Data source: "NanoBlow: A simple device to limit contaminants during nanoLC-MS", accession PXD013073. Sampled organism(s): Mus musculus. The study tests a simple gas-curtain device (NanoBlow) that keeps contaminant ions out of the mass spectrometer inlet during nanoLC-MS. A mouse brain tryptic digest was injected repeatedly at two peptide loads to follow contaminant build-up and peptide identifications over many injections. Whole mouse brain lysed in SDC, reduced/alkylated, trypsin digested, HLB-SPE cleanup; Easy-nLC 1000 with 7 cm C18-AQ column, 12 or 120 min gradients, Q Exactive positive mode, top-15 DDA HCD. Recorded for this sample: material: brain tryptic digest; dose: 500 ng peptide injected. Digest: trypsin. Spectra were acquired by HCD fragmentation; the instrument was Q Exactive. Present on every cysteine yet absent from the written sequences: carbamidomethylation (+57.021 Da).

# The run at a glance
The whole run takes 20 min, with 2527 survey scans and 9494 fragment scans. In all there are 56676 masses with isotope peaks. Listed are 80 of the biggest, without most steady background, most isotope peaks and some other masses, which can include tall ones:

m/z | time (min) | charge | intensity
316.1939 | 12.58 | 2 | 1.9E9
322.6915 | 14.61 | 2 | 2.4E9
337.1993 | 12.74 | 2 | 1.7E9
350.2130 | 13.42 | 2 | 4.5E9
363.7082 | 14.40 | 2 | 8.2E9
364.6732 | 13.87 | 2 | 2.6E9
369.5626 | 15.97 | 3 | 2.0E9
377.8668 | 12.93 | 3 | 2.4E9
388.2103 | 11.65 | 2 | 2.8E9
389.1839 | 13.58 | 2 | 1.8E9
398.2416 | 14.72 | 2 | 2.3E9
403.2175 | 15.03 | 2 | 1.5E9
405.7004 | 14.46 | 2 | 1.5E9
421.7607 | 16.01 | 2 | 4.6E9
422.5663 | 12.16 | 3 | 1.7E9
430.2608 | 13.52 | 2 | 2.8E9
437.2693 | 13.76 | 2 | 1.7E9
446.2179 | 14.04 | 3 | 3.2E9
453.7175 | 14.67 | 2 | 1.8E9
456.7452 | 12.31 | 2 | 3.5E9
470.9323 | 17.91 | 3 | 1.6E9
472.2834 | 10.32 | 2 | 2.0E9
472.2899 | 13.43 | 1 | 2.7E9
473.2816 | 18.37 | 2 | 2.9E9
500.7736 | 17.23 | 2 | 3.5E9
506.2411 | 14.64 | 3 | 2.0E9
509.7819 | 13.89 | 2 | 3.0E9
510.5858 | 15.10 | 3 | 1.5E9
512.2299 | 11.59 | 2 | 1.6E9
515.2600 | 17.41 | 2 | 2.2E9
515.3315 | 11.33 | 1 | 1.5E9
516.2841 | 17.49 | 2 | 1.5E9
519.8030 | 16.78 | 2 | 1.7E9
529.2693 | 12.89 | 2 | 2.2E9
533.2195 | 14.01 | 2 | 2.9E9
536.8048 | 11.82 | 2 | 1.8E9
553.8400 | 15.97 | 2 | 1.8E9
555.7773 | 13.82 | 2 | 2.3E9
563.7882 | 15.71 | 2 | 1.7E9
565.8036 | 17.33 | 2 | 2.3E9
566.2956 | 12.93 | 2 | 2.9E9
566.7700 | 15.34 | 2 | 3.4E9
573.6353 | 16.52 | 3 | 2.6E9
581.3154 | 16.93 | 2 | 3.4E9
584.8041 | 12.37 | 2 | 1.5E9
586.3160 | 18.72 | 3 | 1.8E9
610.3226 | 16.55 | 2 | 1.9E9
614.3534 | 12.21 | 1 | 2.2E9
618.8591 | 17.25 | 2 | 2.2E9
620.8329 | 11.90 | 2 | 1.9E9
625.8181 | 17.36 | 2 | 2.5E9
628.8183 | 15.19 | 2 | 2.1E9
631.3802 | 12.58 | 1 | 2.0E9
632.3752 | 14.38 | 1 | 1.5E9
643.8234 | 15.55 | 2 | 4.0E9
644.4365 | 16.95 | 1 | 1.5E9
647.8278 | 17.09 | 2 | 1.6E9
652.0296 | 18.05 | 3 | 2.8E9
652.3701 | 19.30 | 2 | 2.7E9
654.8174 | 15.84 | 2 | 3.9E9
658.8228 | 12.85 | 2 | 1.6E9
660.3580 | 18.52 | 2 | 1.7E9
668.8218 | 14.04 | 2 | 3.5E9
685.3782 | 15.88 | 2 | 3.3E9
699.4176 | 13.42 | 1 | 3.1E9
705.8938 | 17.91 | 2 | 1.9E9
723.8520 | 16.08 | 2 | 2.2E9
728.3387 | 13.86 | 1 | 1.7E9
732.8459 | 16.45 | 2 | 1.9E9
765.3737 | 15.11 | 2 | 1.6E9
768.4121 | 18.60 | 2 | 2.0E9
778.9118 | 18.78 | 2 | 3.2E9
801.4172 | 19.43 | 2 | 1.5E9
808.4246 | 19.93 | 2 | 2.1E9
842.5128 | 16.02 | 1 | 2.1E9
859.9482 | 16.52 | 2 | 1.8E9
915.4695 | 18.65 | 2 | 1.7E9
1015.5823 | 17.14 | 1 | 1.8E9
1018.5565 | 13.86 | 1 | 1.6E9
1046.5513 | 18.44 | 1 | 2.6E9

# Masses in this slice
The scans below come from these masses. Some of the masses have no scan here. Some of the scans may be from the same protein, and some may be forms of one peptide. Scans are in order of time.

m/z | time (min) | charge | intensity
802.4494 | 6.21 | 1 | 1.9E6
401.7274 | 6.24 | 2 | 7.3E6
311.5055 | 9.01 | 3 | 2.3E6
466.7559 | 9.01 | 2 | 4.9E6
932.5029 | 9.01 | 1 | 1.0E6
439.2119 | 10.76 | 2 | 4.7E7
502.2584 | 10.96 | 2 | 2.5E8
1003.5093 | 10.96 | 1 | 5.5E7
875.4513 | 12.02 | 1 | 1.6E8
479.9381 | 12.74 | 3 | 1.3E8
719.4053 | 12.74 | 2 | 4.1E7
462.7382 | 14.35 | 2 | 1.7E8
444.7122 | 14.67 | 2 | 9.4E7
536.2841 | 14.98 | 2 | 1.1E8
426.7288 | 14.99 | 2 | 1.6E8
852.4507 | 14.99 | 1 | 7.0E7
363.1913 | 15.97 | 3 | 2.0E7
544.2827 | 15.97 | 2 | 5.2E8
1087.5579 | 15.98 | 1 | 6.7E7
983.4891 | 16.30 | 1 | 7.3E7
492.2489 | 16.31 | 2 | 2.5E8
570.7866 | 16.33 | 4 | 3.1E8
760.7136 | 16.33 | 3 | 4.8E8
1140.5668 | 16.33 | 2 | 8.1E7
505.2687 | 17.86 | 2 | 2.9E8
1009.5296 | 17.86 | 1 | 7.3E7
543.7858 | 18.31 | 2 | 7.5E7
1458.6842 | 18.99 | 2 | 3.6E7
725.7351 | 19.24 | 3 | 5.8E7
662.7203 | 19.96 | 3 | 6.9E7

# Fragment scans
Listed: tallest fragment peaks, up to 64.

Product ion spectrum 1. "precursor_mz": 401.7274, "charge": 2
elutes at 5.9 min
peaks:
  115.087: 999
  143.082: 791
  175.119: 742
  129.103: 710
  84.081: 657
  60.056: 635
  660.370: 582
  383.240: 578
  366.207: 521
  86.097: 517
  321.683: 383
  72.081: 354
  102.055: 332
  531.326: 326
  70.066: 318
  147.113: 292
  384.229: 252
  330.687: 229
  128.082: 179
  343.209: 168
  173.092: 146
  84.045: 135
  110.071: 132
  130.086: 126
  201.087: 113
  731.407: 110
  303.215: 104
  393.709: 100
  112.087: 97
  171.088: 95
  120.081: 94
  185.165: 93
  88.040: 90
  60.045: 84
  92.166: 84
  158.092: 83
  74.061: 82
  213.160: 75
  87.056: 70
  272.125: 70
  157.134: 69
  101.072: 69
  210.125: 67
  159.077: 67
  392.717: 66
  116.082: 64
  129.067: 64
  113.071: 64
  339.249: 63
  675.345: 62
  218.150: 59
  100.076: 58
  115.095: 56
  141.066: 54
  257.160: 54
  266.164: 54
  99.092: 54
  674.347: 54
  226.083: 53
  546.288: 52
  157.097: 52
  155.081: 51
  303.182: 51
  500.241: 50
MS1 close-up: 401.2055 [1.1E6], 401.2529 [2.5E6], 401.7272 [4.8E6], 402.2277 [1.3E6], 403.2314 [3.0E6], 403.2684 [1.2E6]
Peak labels: y1 = 175.12, y2 = 303.22, y4 = 531.33, y4^2 = 266.16, y5 = 660.37, y5^2 = 330.69, y6 = 731.41, y6^2 = 366.21, b2 = 143.08, b3 = 272.13, b5 = 500.24, y1-NH3 = 158.09, y4-H2O^2 = 257.16, y5-H2O^2 = 321.68, a2 = 115.09, p-H2O^2 = 392.72, internal AE-CO = 173.09, internal AE = 201.09, Imm-V = 72.08, Imm-E-H2O = 84.05, Imm-K-NH3 = 84.08, Imm-E = 102.06, Imm-R-NH3 = 112.09
Proposed sequence: AAEEVKR
Probability: 0.95

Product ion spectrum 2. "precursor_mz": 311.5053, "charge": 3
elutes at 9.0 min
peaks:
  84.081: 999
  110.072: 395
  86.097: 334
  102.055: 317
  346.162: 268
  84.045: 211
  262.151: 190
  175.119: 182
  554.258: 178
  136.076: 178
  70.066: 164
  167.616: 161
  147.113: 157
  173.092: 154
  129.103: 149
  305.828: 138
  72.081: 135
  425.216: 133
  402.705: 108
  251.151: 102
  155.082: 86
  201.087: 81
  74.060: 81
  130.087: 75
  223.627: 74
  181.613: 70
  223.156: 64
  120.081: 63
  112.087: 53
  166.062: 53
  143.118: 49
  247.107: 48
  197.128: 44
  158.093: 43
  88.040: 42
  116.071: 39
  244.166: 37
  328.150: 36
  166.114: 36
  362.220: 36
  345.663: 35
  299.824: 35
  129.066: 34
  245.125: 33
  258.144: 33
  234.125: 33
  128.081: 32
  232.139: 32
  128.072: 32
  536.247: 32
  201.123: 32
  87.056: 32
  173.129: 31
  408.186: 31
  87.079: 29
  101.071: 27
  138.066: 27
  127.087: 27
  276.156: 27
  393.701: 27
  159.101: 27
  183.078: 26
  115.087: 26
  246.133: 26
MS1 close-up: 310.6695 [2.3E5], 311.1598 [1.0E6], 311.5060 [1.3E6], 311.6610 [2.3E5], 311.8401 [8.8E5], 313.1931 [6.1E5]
Peak labels: y1 = 175.12, y2 = 262.15, y3 = 425.22, y4 = 554.26, y5^2 = 346.16, y6^2 = 402.71, y1-NH3 = 158.09, y2-NH3 = 245.13, y3-NH3 = 408.19, y4-H2O = 536.25, y6-H2O^2 = 393.70, b3-NH3 = 362.22, b3-NH3^2 = 181.61, b4-NH3^2 = 246.13, p-NH3^3 = 305.83, Imm-E-H2O = 84.05, Imm-K-NH3 = 84.08, Imm-L/I = 86.10, Imm-E = 102.06, Imm-H = 110.07, Imm-R-NH3 = 112.09, Imm-Y = 136.08
Proposed sequence: KLHEYSR
Probability: 0.99

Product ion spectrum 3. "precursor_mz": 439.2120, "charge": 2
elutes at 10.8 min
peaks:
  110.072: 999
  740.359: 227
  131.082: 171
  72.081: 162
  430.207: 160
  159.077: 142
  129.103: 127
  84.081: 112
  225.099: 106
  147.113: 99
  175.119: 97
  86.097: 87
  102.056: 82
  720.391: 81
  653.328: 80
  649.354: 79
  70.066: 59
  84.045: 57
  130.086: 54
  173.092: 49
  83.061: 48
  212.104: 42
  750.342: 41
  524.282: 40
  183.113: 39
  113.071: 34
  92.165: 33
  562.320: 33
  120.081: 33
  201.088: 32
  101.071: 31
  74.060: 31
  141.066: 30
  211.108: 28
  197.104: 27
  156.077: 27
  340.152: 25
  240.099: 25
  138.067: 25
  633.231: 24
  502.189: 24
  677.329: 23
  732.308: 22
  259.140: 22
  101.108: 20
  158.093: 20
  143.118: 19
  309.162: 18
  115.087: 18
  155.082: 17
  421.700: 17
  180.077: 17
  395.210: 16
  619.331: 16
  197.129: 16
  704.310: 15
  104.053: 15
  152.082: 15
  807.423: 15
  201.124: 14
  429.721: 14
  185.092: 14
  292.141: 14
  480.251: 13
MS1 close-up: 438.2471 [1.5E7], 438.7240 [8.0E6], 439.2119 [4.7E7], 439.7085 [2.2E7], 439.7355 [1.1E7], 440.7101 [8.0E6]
Peak labels: y1 = 175.12, y4 = 524.28, y5 = 653.33, y6 = 740.36, b2 = 225.10, y1-NH3 = 158.09, y2-NH3 = 259.14, a2 = 197.10, p-H2O^2 = 430.21, Imm-T = 74.06, Imm-E-H2O = 84.05, Imm-E = 102.06, Imm-H = 110.07, Imm-F = 120.08
Proposed sequence: HSETFTR
Probability: 0.95

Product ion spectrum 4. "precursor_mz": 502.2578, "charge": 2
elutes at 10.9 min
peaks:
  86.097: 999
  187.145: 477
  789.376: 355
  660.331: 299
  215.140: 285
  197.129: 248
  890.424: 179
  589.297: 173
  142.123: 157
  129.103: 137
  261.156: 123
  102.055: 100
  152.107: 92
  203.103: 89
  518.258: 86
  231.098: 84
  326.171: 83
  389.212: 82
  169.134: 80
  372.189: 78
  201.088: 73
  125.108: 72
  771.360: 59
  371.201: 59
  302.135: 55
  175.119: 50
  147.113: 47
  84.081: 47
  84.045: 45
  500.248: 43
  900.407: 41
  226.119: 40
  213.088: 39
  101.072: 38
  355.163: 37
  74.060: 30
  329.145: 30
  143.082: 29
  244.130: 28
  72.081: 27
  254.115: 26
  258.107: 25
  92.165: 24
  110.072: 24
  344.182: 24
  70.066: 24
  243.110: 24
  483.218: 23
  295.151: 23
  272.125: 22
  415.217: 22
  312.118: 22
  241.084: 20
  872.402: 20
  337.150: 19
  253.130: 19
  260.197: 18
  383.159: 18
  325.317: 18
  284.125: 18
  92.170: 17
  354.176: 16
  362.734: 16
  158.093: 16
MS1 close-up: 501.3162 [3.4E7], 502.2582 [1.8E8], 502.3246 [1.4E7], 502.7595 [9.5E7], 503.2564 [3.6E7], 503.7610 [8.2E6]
Peak labels: y1 = 147.11, y2 = 261.16, y3 = 389.21, y4 = 518.26, y5 = 589.30, y5^2 = 295.15, y6 = 660.33, y7 = 789.38, y8 = 890.42, b2 = 215.14, b3 = 344.18, b4 = 415.22, y1-H2O = 129.10, y2-NH3 = 244.13, y3-NH3 = 372.19, y4-H2O = 500.25, y7-H2O = 771.36, b2-H2O = 197.13, b3-H2O = 326.17, a2 = 187.15, internal AA = 143.08, internal EA = 201.09, internal TE-CO = 203.10, internal TE-H2O = 213.09, internal TE = 231.10, internal QN = 243.11, internal EAA-H2O = 254.12, internal EQ = 258.11, internal EAA = 272.13, internal TEA-H2O = 284.13, internal TEA = 302.14, internal AEQ = 329.15, Imm-T = 74.06, Imm-E-H2O = 84.05, Imm-K-NH3 = 84.08, Imm-L/I = 86.10, Imm-Q = 101.07, Imm-E = 102.06
Proposed sequence: LTEAAEQNK
Probability: 0.99

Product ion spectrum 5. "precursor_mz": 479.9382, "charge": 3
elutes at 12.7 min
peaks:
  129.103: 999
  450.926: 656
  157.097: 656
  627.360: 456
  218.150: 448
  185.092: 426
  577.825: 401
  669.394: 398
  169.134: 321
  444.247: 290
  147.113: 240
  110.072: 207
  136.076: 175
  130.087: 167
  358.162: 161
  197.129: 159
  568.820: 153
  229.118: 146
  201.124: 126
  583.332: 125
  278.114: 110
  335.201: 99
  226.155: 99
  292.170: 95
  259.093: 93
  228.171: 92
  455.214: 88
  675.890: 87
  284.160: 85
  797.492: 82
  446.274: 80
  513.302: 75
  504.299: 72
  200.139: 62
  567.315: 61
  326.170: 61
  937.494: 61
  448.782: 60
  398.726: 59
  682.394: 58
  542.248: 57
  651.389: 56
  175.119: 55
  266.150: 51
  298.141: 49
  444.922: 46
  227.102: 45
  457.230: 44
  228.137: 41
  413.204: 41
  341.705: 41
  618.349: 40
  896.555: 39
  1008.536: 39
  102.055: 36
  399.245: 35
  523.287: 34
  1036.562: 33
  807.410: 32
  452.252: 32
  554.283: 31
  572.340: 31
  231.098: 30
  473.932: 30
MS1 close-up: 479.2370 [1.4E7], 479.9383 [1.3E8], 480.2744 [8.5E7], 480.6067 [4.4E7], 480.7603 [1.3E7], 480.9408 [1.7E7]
Peak labels: y1 = 147.11, y2 = 218.15, y4 = 444.25, y5 = 572.34, y6 = 669.39, y6^2 = 335.20, y7 = 797.49, y7^2 = 399.25, y8 = 896.56, y8^2 = 448.78, y9^2 = 513.30, y10^2 = 577.83, y11^2 = 627.36, y12^2 = 675.89, y12^3 = 450.93, b2 = 185.09, b3 = 284.16, b4 = 413.20, b5 = 542.25, y1-H2O = 129.10, y1-NH3 = 130.09, y2-H2O = 200.14, y2-NH3 = 201.12, y6-H2O = 651.39, y9-H2O^2 = 504.30, y10-H2O^2 = 568.82, y11-H2O^2 = 618.35, b3-H2O = 266.15, a2 = 157.10, p-H2O^3 = 473.93, internal PV-CO = 169.13, internal PV = 197.13, internal KP = 226.16, internal PE = 227.10, internal VK = 228.17, internal VE = 229.12, internal EE-CO = 231.10, internal EE = 259.09, internal PEA = 298.14, internal PVE = 326.17, internal VEE = 358.16, internal PKPE = 452.25, internal PVEE = 455.21, internal VEEV = 457.23, internal PKPEA = 523.29, internal PVEEV = 554.28, Imm-E = 102.06
Proposed sequence: SPVEEVKPKPEAK
Probability: 0.99

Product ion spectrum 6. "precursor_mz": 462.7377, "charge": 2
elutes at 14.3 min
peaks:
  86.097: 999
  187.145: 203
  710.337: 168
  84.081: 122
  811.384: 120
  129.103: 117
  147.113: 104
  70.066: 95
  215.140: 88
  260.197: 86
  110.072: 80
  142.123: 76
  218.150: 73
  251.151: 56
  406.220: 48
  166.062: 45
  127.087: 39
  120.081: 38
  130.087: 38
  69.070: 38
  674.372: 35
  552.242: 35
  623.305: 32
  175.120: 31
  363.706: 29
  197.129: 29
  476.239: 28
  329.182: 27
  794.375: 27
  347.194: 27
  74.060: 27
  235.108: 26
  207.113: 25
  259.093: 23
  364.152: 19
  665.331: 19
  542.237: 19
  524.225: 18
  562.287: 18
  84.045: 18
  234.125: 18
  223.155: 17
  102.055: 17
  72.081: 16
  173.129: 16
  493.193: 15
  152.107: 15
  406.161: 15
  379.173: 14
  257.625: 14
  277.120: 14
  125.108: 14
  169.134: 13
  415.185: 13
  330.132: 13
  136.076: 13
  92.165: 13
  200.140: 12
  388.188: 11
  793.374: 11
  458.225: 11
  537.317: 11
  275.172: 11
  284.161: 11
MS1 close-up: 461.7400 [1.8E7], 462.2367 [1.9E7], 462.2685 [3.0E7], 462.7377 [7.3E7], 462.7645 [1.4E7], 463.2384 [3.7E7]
Peak labels: y1 = 147.11, y2 = 218.15, y3 = 347.19, y4 = 476.24, y5 = 623.31, y6 = 710.34, y7 = 811.38, b2 = 215.14, y1-H2O = 129.10, y1-NH3 = 130.09, y2-H2O = 200.14, y3-H2O = 329.18, y4-H2O = 458.23, y7-H2O = 793.37, b2-H2O = 197.13, b3-H2O = 284.16, a2 = 187.15, internal SF-CO = 207.11, internal SF = 235.11, internal EE = 259.09, internal FE = 277.12, internal EEA = 330.13, internal SFE = 364.15, internal FEE = 406.16, internal SFEE = 493.19, Imm-T = 74.06, Imm-E-H2O = 84.05, Imm-K-NH3 = 84.08, Imm-L/I = 86.10, Imm-E = 102.06, Imm-F = 120.08
Proposed sequence: ITSFEEAK
Probability: 0.99

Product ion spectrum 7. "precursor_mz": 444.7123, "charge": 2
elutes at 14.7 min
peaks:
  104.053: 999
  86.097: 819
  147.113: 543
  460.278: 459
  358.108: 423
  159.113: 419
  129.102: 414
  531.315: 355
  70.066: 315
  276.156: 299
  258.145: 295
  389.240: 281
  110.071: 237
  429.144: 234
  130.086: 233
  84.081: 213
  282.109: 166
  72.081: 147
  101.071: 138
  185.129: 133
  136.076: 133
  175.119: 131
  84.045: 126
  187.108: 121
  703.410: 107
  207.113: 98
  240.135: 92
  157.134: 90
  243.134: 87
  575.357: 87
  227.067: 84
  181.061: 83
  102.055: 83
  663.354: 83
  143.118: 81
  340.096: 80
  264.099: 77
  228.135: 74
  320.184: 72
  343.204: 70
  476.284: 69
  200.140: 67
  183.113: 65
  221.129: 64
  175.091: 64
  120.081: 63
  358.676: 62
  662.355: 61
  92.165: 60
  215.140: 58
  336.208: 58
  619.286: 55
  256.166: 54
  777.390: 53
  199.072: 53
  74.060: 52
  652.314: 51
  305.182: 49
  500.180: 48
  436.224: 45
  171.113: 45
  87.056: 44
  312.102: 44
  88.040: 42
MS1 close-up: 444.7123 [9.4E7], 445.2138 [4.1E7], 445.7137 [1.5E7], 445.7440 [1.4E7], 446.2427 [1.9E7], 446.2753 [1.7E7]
Peak labels: y1 = 147.11, y2 = 276.16, y3 = 389.24, y6 = 777.39, b4 = 500.18, y1-H2O = 129.10, y1-NH3 = 130.09, y2-H2O = 258.15, a1 = 84.05, Imm-K-NH3 = 84.08, Imm-L/I = 86.10, Imm-Q = 101.07, Imm-E = 102.06, Imm-M = 104.05
Proposed sequence: [Gln->pyro-Glu]-QQMELEK
Probability: 0.40
Alternative assignments: [Gln->pyro-Glu]-QQMEELK, 0.35

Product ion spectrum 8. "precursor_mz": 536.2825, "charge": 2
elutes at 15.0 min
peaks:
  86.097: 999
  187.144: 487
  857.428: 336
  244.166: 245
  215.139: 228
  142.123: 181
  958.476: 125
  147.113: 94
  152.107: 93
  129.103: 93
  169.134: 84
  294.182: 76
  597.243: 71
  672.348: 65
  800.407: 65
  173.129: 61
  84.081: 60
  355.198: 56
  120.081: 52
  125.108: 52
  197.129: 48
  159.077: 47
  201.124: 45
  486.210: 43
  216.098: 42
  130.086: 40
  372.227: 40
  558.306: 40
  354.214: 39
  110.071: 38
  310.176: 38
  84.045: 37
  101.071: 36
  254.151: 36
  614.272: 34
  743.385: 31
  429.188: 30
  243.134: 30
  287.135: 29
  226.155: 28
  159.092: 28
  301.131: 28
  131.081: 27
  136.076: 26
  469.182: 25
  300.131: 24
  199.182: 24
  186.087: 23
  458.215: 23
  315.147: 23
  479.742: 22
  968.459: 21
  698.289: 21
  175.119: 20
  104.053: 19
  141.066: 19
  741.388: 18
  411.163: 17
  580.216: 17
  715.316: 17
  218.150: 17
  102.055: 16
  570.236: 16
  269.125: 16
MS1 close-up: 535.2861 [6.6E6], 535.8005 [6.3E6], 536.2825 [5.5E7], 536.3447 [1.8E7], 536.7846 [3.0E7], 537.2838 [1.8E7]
Peak labels: y1 = 147.11, y2 = 244.17, y3 = 372.23, y4 = 558.31, y5 = 672.35, y6 = 743.39, y7 = 800.41, y8 = 857.43, y9 = 958.48, y9^2 = 479.74, b2 = 215.14, y1-H2O = 129.10, y1-NH3 = 130.09, y2-H2O = 226.16, y3-H2O = 354.21, y3-NH3 = 355.20, b2-H2O = 197.13, b3-H2O = 254.15, a2 = 187.14, internal TG-CO = 131.08, internal TG-H2O = 141.07, internal TG = 159.08, internal AN = 186.09, internal TGG = 216.10, internal TGGA = 287.14, internal GGAN = 300.13, internal NW = 301.13, internal WQ = 315.15, internal NWQ = 429.19, Imm-Q-NH3 = 84.05, Imm-K-NH3 = 84.08, Imm-L/I = 86.10, Imm-Q = 101.07, Imm-W = 159.09
Proposed sequence: LTGGANWQPK
Probability: 0.90

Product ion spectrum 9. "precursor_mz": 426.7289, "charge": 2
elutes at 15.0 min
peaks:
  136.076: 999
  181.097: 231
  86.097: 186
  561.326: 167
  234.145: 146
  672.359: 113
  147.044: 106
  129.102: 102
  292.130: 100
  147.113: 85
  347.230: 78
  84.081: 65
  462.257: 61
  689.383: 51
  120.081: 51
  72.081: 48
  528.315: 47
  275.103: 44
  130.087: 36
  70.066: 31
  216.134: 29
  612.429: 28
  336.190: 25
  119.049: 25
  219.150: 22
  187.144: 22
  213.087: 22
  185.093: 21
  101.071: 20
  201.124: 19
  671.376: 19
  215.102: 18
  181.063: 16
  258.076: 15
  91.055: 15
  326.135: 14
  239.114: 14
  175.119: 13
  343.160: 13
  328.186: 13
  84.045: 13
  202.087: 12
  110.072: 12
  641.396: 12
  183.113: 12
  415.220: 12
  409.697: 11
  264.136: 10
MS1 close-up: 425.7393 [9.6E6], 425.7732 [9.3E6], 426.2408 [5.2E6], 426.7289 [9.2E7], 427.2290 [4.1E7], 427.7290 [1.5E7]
Peak labels: y1 = 147.11, y2 = 234.15, y3 = 347.23, y4 = 462.26, y5 = 561.33, y6 = 689.38, b2 = 292.13, y1-H2O = 129.10, y1-NH3 = 130.09, y2-H2O = 216.13, y6-H2O = 671.38, y6-NH3 = 672.36, y6-H2O^2 = 336.19, b2-NH3 = 275.10, a2 = 264.14, internal LS-H2O = 183.11, internal LS = 201.12, internal VD = 215.10, internal VDL = 328.19, internal QVD = 343.16, internal VDLS = 415.22, Imm-V = 72.08, Imm-Q-NH3 = 84.05, Imm-K-NH3 = 84.08, Imm-L/I = 86.10, Imm-Q = 101.07, Imm-Y = 136.08
Proposed sequence: YQVDLSK
Probability: 0.99

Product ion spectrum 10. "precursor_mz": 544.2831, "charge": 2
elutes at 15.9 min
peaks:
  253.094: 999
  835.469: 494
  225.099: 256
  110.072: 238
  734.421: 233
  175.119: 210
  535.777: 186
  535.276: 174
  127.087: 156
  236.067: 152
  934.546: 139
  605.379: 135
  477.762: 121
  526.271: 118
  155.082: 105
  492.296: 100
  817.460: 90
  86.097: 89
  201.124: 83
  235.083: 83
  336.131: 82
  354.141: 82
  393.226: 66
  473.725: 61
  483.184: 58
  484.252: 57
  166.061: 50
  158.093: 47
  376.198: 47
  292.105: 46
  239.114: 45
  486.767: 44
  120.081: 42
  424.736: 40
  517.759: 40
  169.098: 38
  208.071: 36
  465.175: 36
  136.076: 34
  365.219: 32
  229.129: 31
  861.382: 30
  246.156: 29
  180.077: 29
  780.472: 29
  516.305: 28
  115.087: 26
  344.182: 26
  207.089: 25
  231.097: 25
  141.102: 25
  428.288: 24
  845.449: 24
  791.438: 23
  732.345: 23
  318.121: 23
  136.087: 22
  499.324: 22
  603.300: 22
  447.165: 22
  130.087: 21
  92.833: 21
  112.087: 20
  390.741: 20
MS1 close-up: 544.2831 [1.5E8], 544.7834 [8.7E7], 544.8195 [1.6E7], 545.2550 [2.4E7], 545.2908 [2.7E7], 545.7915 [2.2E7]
Peak labels: y1 = 175.12, y2 = 246.16, y3 = 393.23, y4 = 492.30, y5 = 605.38, y6 = 734.42, y7 = 835.47, y8^2 = 486.77, b2 = 253.09, b3 = 354.14, b4 = 483.18, y1-NH3 = 158.09, y2-NH3 = 229.13, y3-NH3 = 376.20, y7-H2O = 817.46, y8-H2O^2 = 477.76, b2-H2O = 235.08, b3-H2O = 336.13, b4-H2O = 465.18, a2 = 225.10, p-H2O^2 = 535.28, internal TE = 231.10, internal HT = 239.11, internal TEI = 344.18, Imm-L/I = 86.10, Imm-H = 110.07, Imm-R-NH3 = 112.09, Imm-F = 120.08, p-H2O^2+i = 535.78
Proposed sequence: DHTEIVFAR
Probability: 0.99

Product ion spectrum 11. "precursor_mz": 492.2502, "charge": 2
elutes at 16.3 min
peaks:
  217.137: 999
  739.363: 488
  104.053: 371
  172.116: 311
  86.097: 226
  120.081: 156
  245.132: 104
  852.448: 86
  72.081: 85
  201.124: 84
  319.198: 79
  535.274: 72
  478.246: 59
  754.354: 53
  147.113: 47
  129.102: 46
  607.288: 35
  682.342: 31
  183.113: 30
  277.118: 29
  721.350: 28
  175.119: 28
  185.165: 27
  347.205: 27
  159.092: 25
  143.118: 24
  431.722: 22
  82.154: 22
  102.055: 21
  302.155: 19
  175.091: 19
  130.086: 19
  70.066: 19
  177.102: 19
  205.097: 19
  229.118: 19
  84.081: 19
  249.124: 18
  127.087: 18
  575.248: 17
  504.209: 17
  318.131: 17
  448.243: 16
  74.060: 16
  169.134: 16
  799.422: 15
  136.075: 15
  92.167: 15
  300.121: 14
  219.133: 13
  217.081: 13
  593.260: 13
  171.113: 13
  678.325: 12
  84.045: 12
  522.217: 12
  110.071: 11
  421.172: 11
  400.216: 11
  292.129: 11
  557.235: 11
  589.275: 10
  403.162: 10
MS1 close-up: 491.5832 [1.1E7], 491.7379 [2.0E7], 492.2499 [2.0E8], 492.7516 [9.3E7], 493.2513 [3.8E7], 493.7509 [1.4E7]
Peak labels: y1 = 147.11, y3 = 319.20, y4 = 448.24, y5 = 535.27, y6 = 682.34, y7 = 739.36, y8 = 852.45, b2 = 245.13, b3 = 302.16, y1-H2O = 129.10, y1-NH3 = 130.09, y2-NH3 = 201.12, y7-H2O = 721.35, a2 = 217.14, internal IG-CO = 143.12, internal IG = 171.11, internal GF-CO = 177.10, internal GF = 205.10, internal SE = 217.08, internal GFS = 292.13, internal SET-H2O = 300.12, internal SET = 318.13, internal GFSE = 421.17, Imm-T = 74.06, Imm-E-H2O = 84.05, Imm-K-NH3 = 84.08, Imm-L/I = 86.10, Imm-E = 102.06, Imm-M = 104.05, Imm-F = 120.08
Proposed sequence: MIGFSETAK
Probability: 0.99

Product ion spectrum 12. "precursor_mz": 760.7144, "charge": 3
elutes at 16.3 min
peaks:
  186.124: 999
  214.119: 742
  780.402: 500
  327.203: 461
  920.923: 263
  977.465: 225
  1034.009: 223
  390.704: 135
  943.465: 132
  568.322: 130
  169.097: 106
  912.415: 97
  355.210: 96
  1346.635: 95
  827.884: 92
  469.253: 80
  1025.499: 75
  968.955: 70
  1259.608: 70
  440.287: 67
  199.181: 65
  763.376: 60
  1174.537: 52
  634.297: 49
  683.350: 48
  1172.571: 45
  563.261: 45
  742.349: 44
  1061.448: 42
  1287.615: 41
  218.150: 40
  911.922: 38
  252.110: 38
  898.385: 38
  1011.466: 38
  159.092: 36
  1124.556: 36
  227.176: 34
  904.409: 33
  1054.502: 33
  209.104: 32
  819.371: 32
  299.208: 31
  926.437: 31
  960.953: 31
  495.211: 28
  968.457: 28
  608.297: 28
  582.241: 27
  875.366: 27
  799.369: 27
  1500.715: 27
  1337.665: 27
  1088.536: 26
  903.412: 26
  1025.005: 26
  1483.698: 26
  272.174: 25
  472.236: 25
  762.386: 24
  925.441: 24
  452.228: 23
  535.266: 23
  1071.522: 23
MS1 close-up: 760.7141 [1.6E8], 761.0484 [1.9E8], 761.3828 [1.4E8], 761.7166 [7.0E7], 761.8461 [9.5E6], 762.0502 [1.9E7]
Peak labels: y2 = 218.15, y3 = 355.21, y4 = 469.25, y5 = 568.32, y6 = 683.35, y7 = 780.40, y7^2 = 390.70, y8 = 943.47, y8^2 = 472.24, y9 = 1071.52, y10 = 1172.57, y11 = 1259.61, y12 = 1346.64, y13 = 1483.70, y13^2 = 742.35, y14^2 = 799.37, y15^2 = 827.88, y16^2 = 920.92, y17^2 = 977.47, y18^2 = 1034.01, b2 = 214.12, b3 = 327.20, b4 = 440.29, b12 = 1337.67, b13 = 1500.72, y4-NH3 = 452.23, y7-H2O = 762.39, y7-NH3 = 763.38, y8-NH3 = 926.44, y9-NH3 = 1054.50, y15-NH3^2 = 819.37, y16-H2O^2 = 911.92, y16-NH3^2 = 912.42, y17-H2O^2 = 968.46, y17-NH3^2 = 968.96, y18-H2O^2 = 1025.01, y18-NH3^2 = 1025.50, a2 = 186.12, a3 = 299.21, internal II-CO = 199.18, internal HA = 209.10, internal II = 227.18, internal NH = 252.11, internal WGNH = 495.21, internal PDVNH = 563.26, internal PDVNHA = 634.30, Imm-W = 159.09
Proposed sequence: NVIIWGNHSSTQYPDVNHAK
Probability: 0.99

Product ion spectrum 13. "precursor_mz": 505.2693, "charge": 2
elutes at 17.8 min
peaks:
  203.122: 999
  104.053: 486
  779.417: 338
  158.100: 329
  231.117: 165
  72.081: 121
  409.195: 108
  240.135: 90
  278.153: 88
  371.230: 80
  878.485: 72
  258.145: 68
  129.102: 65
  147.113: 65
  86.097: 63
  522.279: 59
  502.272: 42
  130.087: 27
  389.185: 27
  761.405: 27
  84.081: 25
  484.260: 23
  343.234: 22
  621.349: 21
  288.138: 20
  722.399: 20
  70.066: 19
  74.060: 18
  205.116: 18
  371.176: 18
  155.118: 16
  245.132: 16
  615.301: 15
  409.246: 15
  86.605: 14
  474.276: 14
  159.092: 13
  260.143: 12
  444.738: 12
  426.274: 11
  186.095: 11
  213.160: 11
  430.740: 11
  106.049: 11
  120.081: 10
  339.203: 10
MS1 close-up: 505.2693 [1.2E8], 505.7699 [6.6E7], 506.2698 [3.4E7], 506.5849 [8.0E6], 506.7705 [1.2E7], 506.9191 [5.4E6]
Peak labels: y1 = 147.11, y2 = 278.15, y3 = 409.20, y4 = 522.28, y5 = 621.35, y6 = 722.40, y7 = 779.42, y8 = 878.49, b2 = 231.12, b3 = 288.14, b4 = 389.19, y1-H2O = 129.10, y1-NH3 = 130.09, y7-H2O = 761.41, y8-H2O^2 = 430.74, b4-H2O = 371.18, a2 = 203.12, a3 = 260.14, internal VI = 213.16, internal VGT-H2O = 240.14, internal IM = 245.13, internal VGT = 258.15, internal GTVI = 371.23, Imm-V = 72.08, Imm-T = 74.06, Imm-K-NH3 = 84.08, Imm-L/I = 86.10, Imm-M = 104.05
Proposed sequence: MVGTVIMMK
Probability: 0.99

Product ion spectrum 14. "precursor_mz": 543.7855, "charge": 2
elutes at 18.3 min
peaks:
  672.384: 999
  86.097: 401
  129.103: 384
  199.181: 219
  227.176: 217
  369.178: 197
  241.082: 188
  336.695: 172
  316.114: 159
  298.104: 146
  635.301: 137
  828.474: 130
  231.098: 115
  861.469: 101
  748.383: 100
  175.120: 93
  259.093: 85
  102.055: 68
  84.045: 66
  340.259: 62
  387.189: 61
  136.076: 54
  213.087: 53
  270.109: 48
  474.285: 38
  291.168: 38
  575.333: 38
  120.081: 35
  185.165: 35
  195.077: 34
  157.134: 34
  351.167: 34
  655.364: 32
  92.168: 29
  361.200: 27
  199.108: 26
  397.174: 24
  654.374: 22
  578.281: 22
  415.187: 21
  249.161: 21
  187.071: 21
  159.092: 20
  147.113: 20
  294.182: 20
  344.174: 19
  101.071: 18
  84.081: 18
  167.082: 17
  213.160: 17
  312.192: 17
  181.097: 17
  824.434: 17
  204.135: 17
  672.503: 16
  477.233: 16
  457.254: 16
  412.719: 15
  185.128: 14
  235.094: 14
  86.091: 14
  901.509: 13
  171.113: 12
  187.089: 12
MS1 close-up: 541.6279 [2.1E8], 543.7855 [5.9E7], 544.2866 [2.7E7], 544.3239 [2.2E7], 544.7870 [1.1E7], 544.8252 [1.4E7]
Peak labels: y1 = 175.12, y2 = 361.20, y3 = 474.29, y4 = 575.33, y5 = 672.38, y5^2 = 336.70, y7 = 828.47, b2 = 259.09, b3 = 316.11, b4 = 415.19, y2-NH3 = 344.17, y3-NH3 = 457.25, y5-H2O = 654.37, y5-NH3 = 655.36, b2-H2O = 241.08, b3-H2O = 298.10, b4-H2O = 397.17, a1 = 102.06, a2 = 231.10, a4 = 387.19, internal PT-CO = 171.11, internal PT-H2O = 181.10, internal EG = 187.07, internal PT = 199.11, internal PTL-H2O = 294.18, internal PTL = 312.19, Imm-E-H2O = 84.05, Imm-L/I = 86.10, Imm-W = 159.09
Proposed sequence: EEGVPTLWR
Probability: 0.99

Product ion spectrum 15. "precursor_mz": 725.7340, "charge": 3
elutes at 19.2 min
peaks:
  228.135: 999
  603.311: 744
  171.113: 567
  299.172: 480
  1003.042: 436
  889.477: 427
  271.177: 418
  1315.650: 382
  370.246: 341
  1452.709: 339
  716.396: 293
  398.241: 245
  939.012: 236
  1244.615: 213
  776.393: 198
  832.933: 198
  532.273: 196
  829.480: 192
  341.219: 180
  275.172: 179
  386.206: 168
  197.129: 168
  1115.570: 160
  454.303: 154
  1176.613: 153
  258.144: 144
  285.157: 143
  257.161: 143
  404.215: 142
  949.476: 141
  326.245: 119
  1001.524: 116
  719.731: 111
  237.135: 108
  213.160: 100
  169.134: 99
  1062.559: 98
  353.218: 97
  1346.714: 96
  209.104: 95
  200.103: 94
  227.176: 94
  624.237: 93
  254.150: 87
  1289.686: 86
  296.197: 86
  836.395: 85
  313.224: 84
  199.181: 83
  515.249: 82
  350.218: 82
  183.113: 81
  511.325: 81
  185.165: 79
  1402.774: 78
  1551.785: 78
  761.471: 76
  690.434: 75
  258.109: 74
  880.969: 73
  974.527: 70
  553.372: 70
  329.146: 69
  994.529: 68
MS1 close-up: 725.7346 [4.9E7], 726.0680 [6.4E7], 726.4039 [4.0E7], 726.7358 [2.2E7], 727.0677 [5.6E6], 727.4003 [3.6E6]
Peak labels: y2 = 275.17, y3 = 404.22, y4 = 532.27, y5 = 603.31, y6 = 716.40, y7 = 829.48, y9 = 1001.52, y10 = 1115.57, y11 = 1244.62, y12 = 1315.65, y13 = 1452.71, y14 = 1551.79, y14^2 = 776.39, y15^2 = 832.93, y16^2 = 889.48, y17^2 = 939.01, y18^2 = 974.53, y19^2 = 1003.04, b2 = 171.11, b3 = 228.14, b4 = 299.17, b5 = 398.24, b6 = 511.33, b14 = 1346.71, y2-H2O = 257.16, y2-NH3 = 258.14, y3-H2O = 386.21, y4-NH3 = 515.25, y16-NH3^2 = 880.97, y19-NH3^2 = 994.53, a4 = 271.18, a5 = 370.25, p-H2O^3 = 719.73, internal VI-CO = 185.17, internal IL-CO = 199.18, internal AQ = 200.10, internal HA = 209.10, internal VI = 213.16, internal IL = 227.18, internal VH = 237.14, internal QE = 258.11, internal VIL = 326.25, internal AQE = 329.15, internal LGAV = 341.22, internal LVH = 350.22
Proposed sequence: GLGAVILVHAENGDLIAQEQK
Probability: 0.99

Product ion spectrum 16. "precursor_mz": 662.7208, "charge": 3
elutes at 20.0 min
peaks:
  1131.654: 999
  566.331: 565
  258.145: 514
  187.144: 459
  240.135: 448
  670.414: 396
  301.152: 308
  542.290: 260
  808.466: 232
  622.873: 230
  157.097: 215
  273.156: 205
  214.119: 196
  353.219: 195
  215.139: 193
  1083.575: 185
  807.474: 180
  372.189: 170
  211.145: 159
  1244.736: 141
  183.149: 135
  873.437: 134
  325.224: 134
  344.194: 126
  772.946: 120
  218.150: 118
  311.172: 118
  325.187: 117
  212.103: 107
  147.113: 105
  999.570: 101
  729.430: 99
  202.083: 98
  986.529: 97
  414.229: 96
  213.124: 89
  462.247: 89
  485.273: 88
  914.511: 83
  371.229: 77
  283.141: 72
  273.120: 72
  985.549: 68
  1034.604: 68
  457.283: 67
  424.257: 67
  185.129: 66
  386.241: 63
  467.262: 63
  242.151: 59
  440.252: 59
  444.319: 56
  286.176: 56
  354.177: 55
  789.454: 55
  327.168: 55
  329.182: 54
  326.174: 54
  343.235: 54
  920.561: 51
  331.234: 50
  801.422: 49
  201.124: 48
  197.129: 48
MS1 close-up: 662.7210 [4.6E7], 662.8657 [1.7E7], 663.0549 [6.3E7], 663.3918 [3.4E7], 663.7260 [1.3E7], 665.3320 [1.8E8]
Peak labels: y1 = 147.11, y2 = 218.15, y3 = 331.23, y4 = 444.32, y6 = 670.41, y7 = 807.47, y8 = 920.56, y9 = 1034.60, y10 = 1131.65, y10^2 = 566.33, y11 = 1244.74, y11^2 = 622.87, y14^2 = 729.43, y15^2 = 772.95, y16^2 = 808.47, b2 = 157.10, b3 = 258.15, b4 = 371.23, y2-NH3 = 201.12, b3-H2O = 240.14, b4-H2O = 353.22, b5-H2O = 424.26, a4 = 343.24, internal LP-CO = 183.15, internal IA = 185.13, internal TI-CO = 187.14, internal TI-H2O = 197.13, internal SGG = 202.08, internal LP = 211.15, internal PN = 212.10, internal GGV = 214.12, internal TI = 215.14, internal ASGG = 273.12, internal TIA = 286.18, internal SGGV = 301.15, internal LPN = 325.19, internal IASG = 329.18, internal PNIH = 462.25
Proposed sequence: GVTIASGGVLPNIHPELLAK
Probability: 0.99

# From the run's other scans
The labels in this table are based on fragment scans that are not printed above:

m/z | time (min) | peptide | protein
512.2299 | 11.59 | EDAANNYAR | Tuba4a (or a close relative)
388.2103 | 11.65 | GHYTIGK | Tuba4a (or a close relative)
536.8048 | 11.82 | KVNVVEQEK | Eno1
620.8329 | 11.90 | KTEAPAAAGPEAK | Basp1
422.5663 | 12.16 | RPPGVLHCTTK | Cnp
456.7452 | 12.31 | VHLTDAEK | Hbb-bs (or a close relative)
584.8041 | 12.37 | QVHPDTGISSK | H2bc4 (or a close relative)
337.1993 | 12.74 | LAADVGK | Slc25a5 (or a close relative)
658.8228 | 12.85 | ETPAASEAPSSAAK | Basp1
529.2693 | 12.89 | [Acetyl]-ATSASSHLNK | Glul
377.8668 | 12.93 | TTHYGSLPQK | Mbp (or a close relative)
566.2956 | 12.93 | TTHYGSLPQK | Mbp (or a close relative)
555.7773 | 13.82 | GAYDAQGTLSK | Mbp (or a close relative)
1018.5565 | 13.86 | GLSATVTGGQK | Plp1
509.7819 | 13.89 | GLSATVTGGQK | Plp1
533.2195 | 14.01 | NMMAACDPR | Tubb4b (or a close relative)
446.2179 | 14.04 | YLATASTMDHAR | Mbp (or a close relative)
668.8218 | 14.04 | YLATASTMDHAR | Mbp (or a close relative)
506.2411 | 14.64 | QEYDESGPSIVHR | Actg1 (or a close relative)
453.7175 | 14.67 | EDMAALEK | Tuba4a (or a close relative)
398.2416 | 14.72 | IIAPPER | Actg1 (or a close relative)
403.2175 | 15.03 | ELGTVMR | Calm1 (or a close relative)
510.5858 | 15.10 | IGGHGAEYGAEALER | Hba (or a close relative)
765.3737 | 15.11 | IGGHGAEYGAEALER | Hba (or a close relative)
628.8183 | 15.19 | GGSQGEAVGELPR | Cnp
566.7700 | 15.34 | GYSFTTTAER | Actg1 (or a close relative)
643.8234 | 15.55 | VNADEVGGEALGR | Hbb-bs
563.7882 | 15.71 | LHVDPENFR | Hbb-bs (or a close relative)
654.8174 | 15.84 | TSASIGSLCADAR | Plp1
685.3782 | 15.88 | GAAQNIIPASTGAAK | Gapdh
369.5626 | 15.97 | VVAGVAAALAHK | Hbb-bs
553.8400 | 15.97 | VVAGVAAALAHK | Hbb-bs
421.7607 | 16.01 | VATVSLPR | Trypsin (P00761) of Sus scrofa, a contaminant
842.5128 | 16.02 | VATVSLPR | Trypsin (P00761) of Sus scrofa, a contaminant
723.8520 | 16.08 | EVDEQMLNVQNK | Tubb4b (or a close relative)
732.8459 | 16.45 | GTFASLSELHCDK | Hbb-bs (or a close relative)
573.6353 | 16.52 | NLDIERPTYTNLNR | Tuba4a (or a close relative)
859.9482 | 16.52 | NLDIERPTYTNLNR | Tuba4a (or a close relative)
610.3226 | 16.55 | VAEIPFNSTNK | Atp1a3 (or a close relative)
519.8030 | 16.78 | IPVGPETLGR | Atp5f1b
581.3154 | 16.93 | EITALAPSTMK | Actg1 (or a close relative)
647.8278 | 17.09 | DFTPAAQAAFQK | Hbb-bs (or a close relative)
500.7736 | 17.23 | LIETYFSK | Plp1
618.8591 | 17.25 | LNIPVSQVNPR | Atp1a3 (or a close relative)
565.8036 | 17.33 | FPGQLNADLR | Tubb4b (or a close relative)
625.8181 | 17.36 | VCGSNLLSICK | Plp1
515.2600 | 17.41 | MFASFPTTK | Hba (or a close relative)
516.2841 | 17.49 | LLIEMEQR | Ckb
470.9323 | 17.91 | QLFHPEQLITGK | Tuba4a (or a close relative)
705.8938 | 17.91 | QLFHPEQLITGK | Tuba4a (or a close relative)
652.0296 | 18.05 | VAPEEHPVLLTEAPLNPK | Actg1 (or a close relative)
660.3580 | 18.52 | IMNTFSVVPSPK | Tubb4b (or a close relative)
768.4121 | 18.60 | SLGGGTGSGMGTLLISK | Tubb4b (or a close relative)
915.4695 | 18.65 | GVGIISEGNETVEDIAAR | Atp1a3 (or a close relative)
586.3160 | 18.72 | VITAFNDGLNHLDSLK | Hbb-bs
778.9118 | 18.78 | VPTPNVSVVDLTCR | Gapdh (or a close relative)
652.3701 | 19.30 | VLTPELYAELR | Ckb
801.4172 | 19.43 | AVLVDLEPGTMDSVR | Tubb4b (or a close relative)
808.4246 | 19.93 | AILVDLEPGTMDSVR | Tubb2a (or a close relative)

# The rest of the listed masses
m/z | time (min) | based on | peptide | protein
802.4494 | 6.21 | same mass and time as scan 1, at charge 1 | AAEEVKR | Dbi
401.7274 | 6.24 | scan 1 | AAEEVKR | Dbi
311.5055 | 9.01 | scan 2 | KLHEYSR | Ndufa10
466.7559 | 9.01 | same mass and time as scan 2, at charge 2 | KLHEYSR | Ndufa10
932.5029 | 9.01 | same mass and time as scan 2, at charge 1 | KLHEYSR | Ndufa10
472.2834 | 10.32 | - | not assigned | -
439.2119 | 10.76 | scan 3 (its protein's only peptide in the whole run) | HSETFTR | Cops3 (rests on one peptide)
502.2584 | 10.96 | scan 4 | LTEAAEQNK | Nefm
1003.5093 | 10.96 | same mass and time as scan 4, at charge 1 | LTEAAEQNK | Nefm
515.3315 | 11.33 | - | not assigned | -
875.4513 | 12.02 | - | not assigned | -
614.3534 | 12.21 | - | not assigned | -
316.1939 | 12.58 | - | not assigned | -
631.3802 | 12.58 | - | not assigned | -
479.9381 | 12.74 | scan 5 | SPVEEVKPKPEAK | Nefm
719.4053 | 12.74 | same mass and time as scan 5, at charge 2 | SPVEEVKPKPEAK | Nefm
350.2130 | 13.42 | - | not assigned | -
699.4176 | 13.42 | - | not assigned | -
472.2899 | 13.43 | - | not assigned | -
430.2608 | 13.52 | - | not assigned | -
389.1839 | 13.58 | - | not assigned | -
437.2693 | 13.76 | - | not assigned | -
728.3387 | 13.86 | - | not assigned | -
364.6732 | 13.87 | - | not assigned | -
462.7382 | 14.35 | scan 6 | ITSFEEAK | Ppp3ca
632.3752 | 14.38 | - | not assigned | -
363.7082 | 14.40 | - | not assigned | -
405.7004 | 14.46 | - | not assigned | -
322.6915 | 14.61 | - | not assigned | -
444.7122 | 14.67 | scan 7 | [Gln->pyro-Glu]-QQMELEK (only a guess) | -
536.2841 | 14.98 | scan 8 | LTGGANWQPK | Snap91
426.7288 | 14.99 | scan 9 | YQVDLSK | Atp1a2
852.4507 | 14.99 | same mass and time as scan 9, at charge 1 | YQVDLSK | Atp1a2
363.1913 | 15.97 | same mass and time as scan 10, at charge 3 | DHTEIVFAR | Atp1a2
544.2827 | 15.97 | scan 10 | DHTEIVFAR | Atp1a2
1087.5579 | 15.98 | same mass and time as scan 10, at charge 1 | DHTEIVFAR | Atp1a2
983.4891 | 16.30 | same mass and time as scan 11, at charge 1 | MIGFSETAK | Nsf
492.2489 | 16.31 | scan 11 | MIGFSETAK | Nsf
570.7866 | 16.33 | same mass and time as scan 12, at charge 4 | NVIIWGNHSSTQYPDVNHAK | Mdh1
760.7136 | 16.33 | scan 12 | NVIIWGNHSSTQYPDVNHAK | Mdh1
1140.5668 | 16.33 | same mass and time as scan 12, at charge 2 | NVIIWGNHSSTQYPDVNHAK | Mdh1
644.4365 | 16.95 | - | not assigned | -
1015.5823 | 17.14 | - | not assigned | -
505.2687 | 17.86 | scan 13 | MVGTVIMMK | Vsnl1
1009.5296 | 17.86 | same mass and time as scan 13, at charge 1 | MVGTVIMMK | Vsnl1
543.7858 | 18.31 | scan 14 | EEGVPTLWR | Slc25a11
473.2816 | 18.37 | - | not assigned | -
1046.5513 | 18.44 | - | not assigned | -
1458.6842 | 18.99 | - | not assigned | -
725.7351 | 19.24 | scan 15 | GLGAVILVHAENGDLIAQEQK | Crmp1
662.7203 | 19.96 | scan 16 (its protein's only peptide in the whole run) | GVTIASGGVLPNIHPELLAK | Macroh2a1 (rests on one peptide)

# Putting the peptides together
- Scans 4 and 5: 2 peptides of Neurofilament medium polypeptide (Nefm, P08553). These scans cover residues 297-305 and 610-622 of its 848 residues.
- Scans 9 and 10: 2 peptides of Sodium/potassium-transporting ATPase subunit alpha-2 (Atp1a2, Q6PIE5). These scans cover residues 53-59 and 681-689 of its 1020 residues.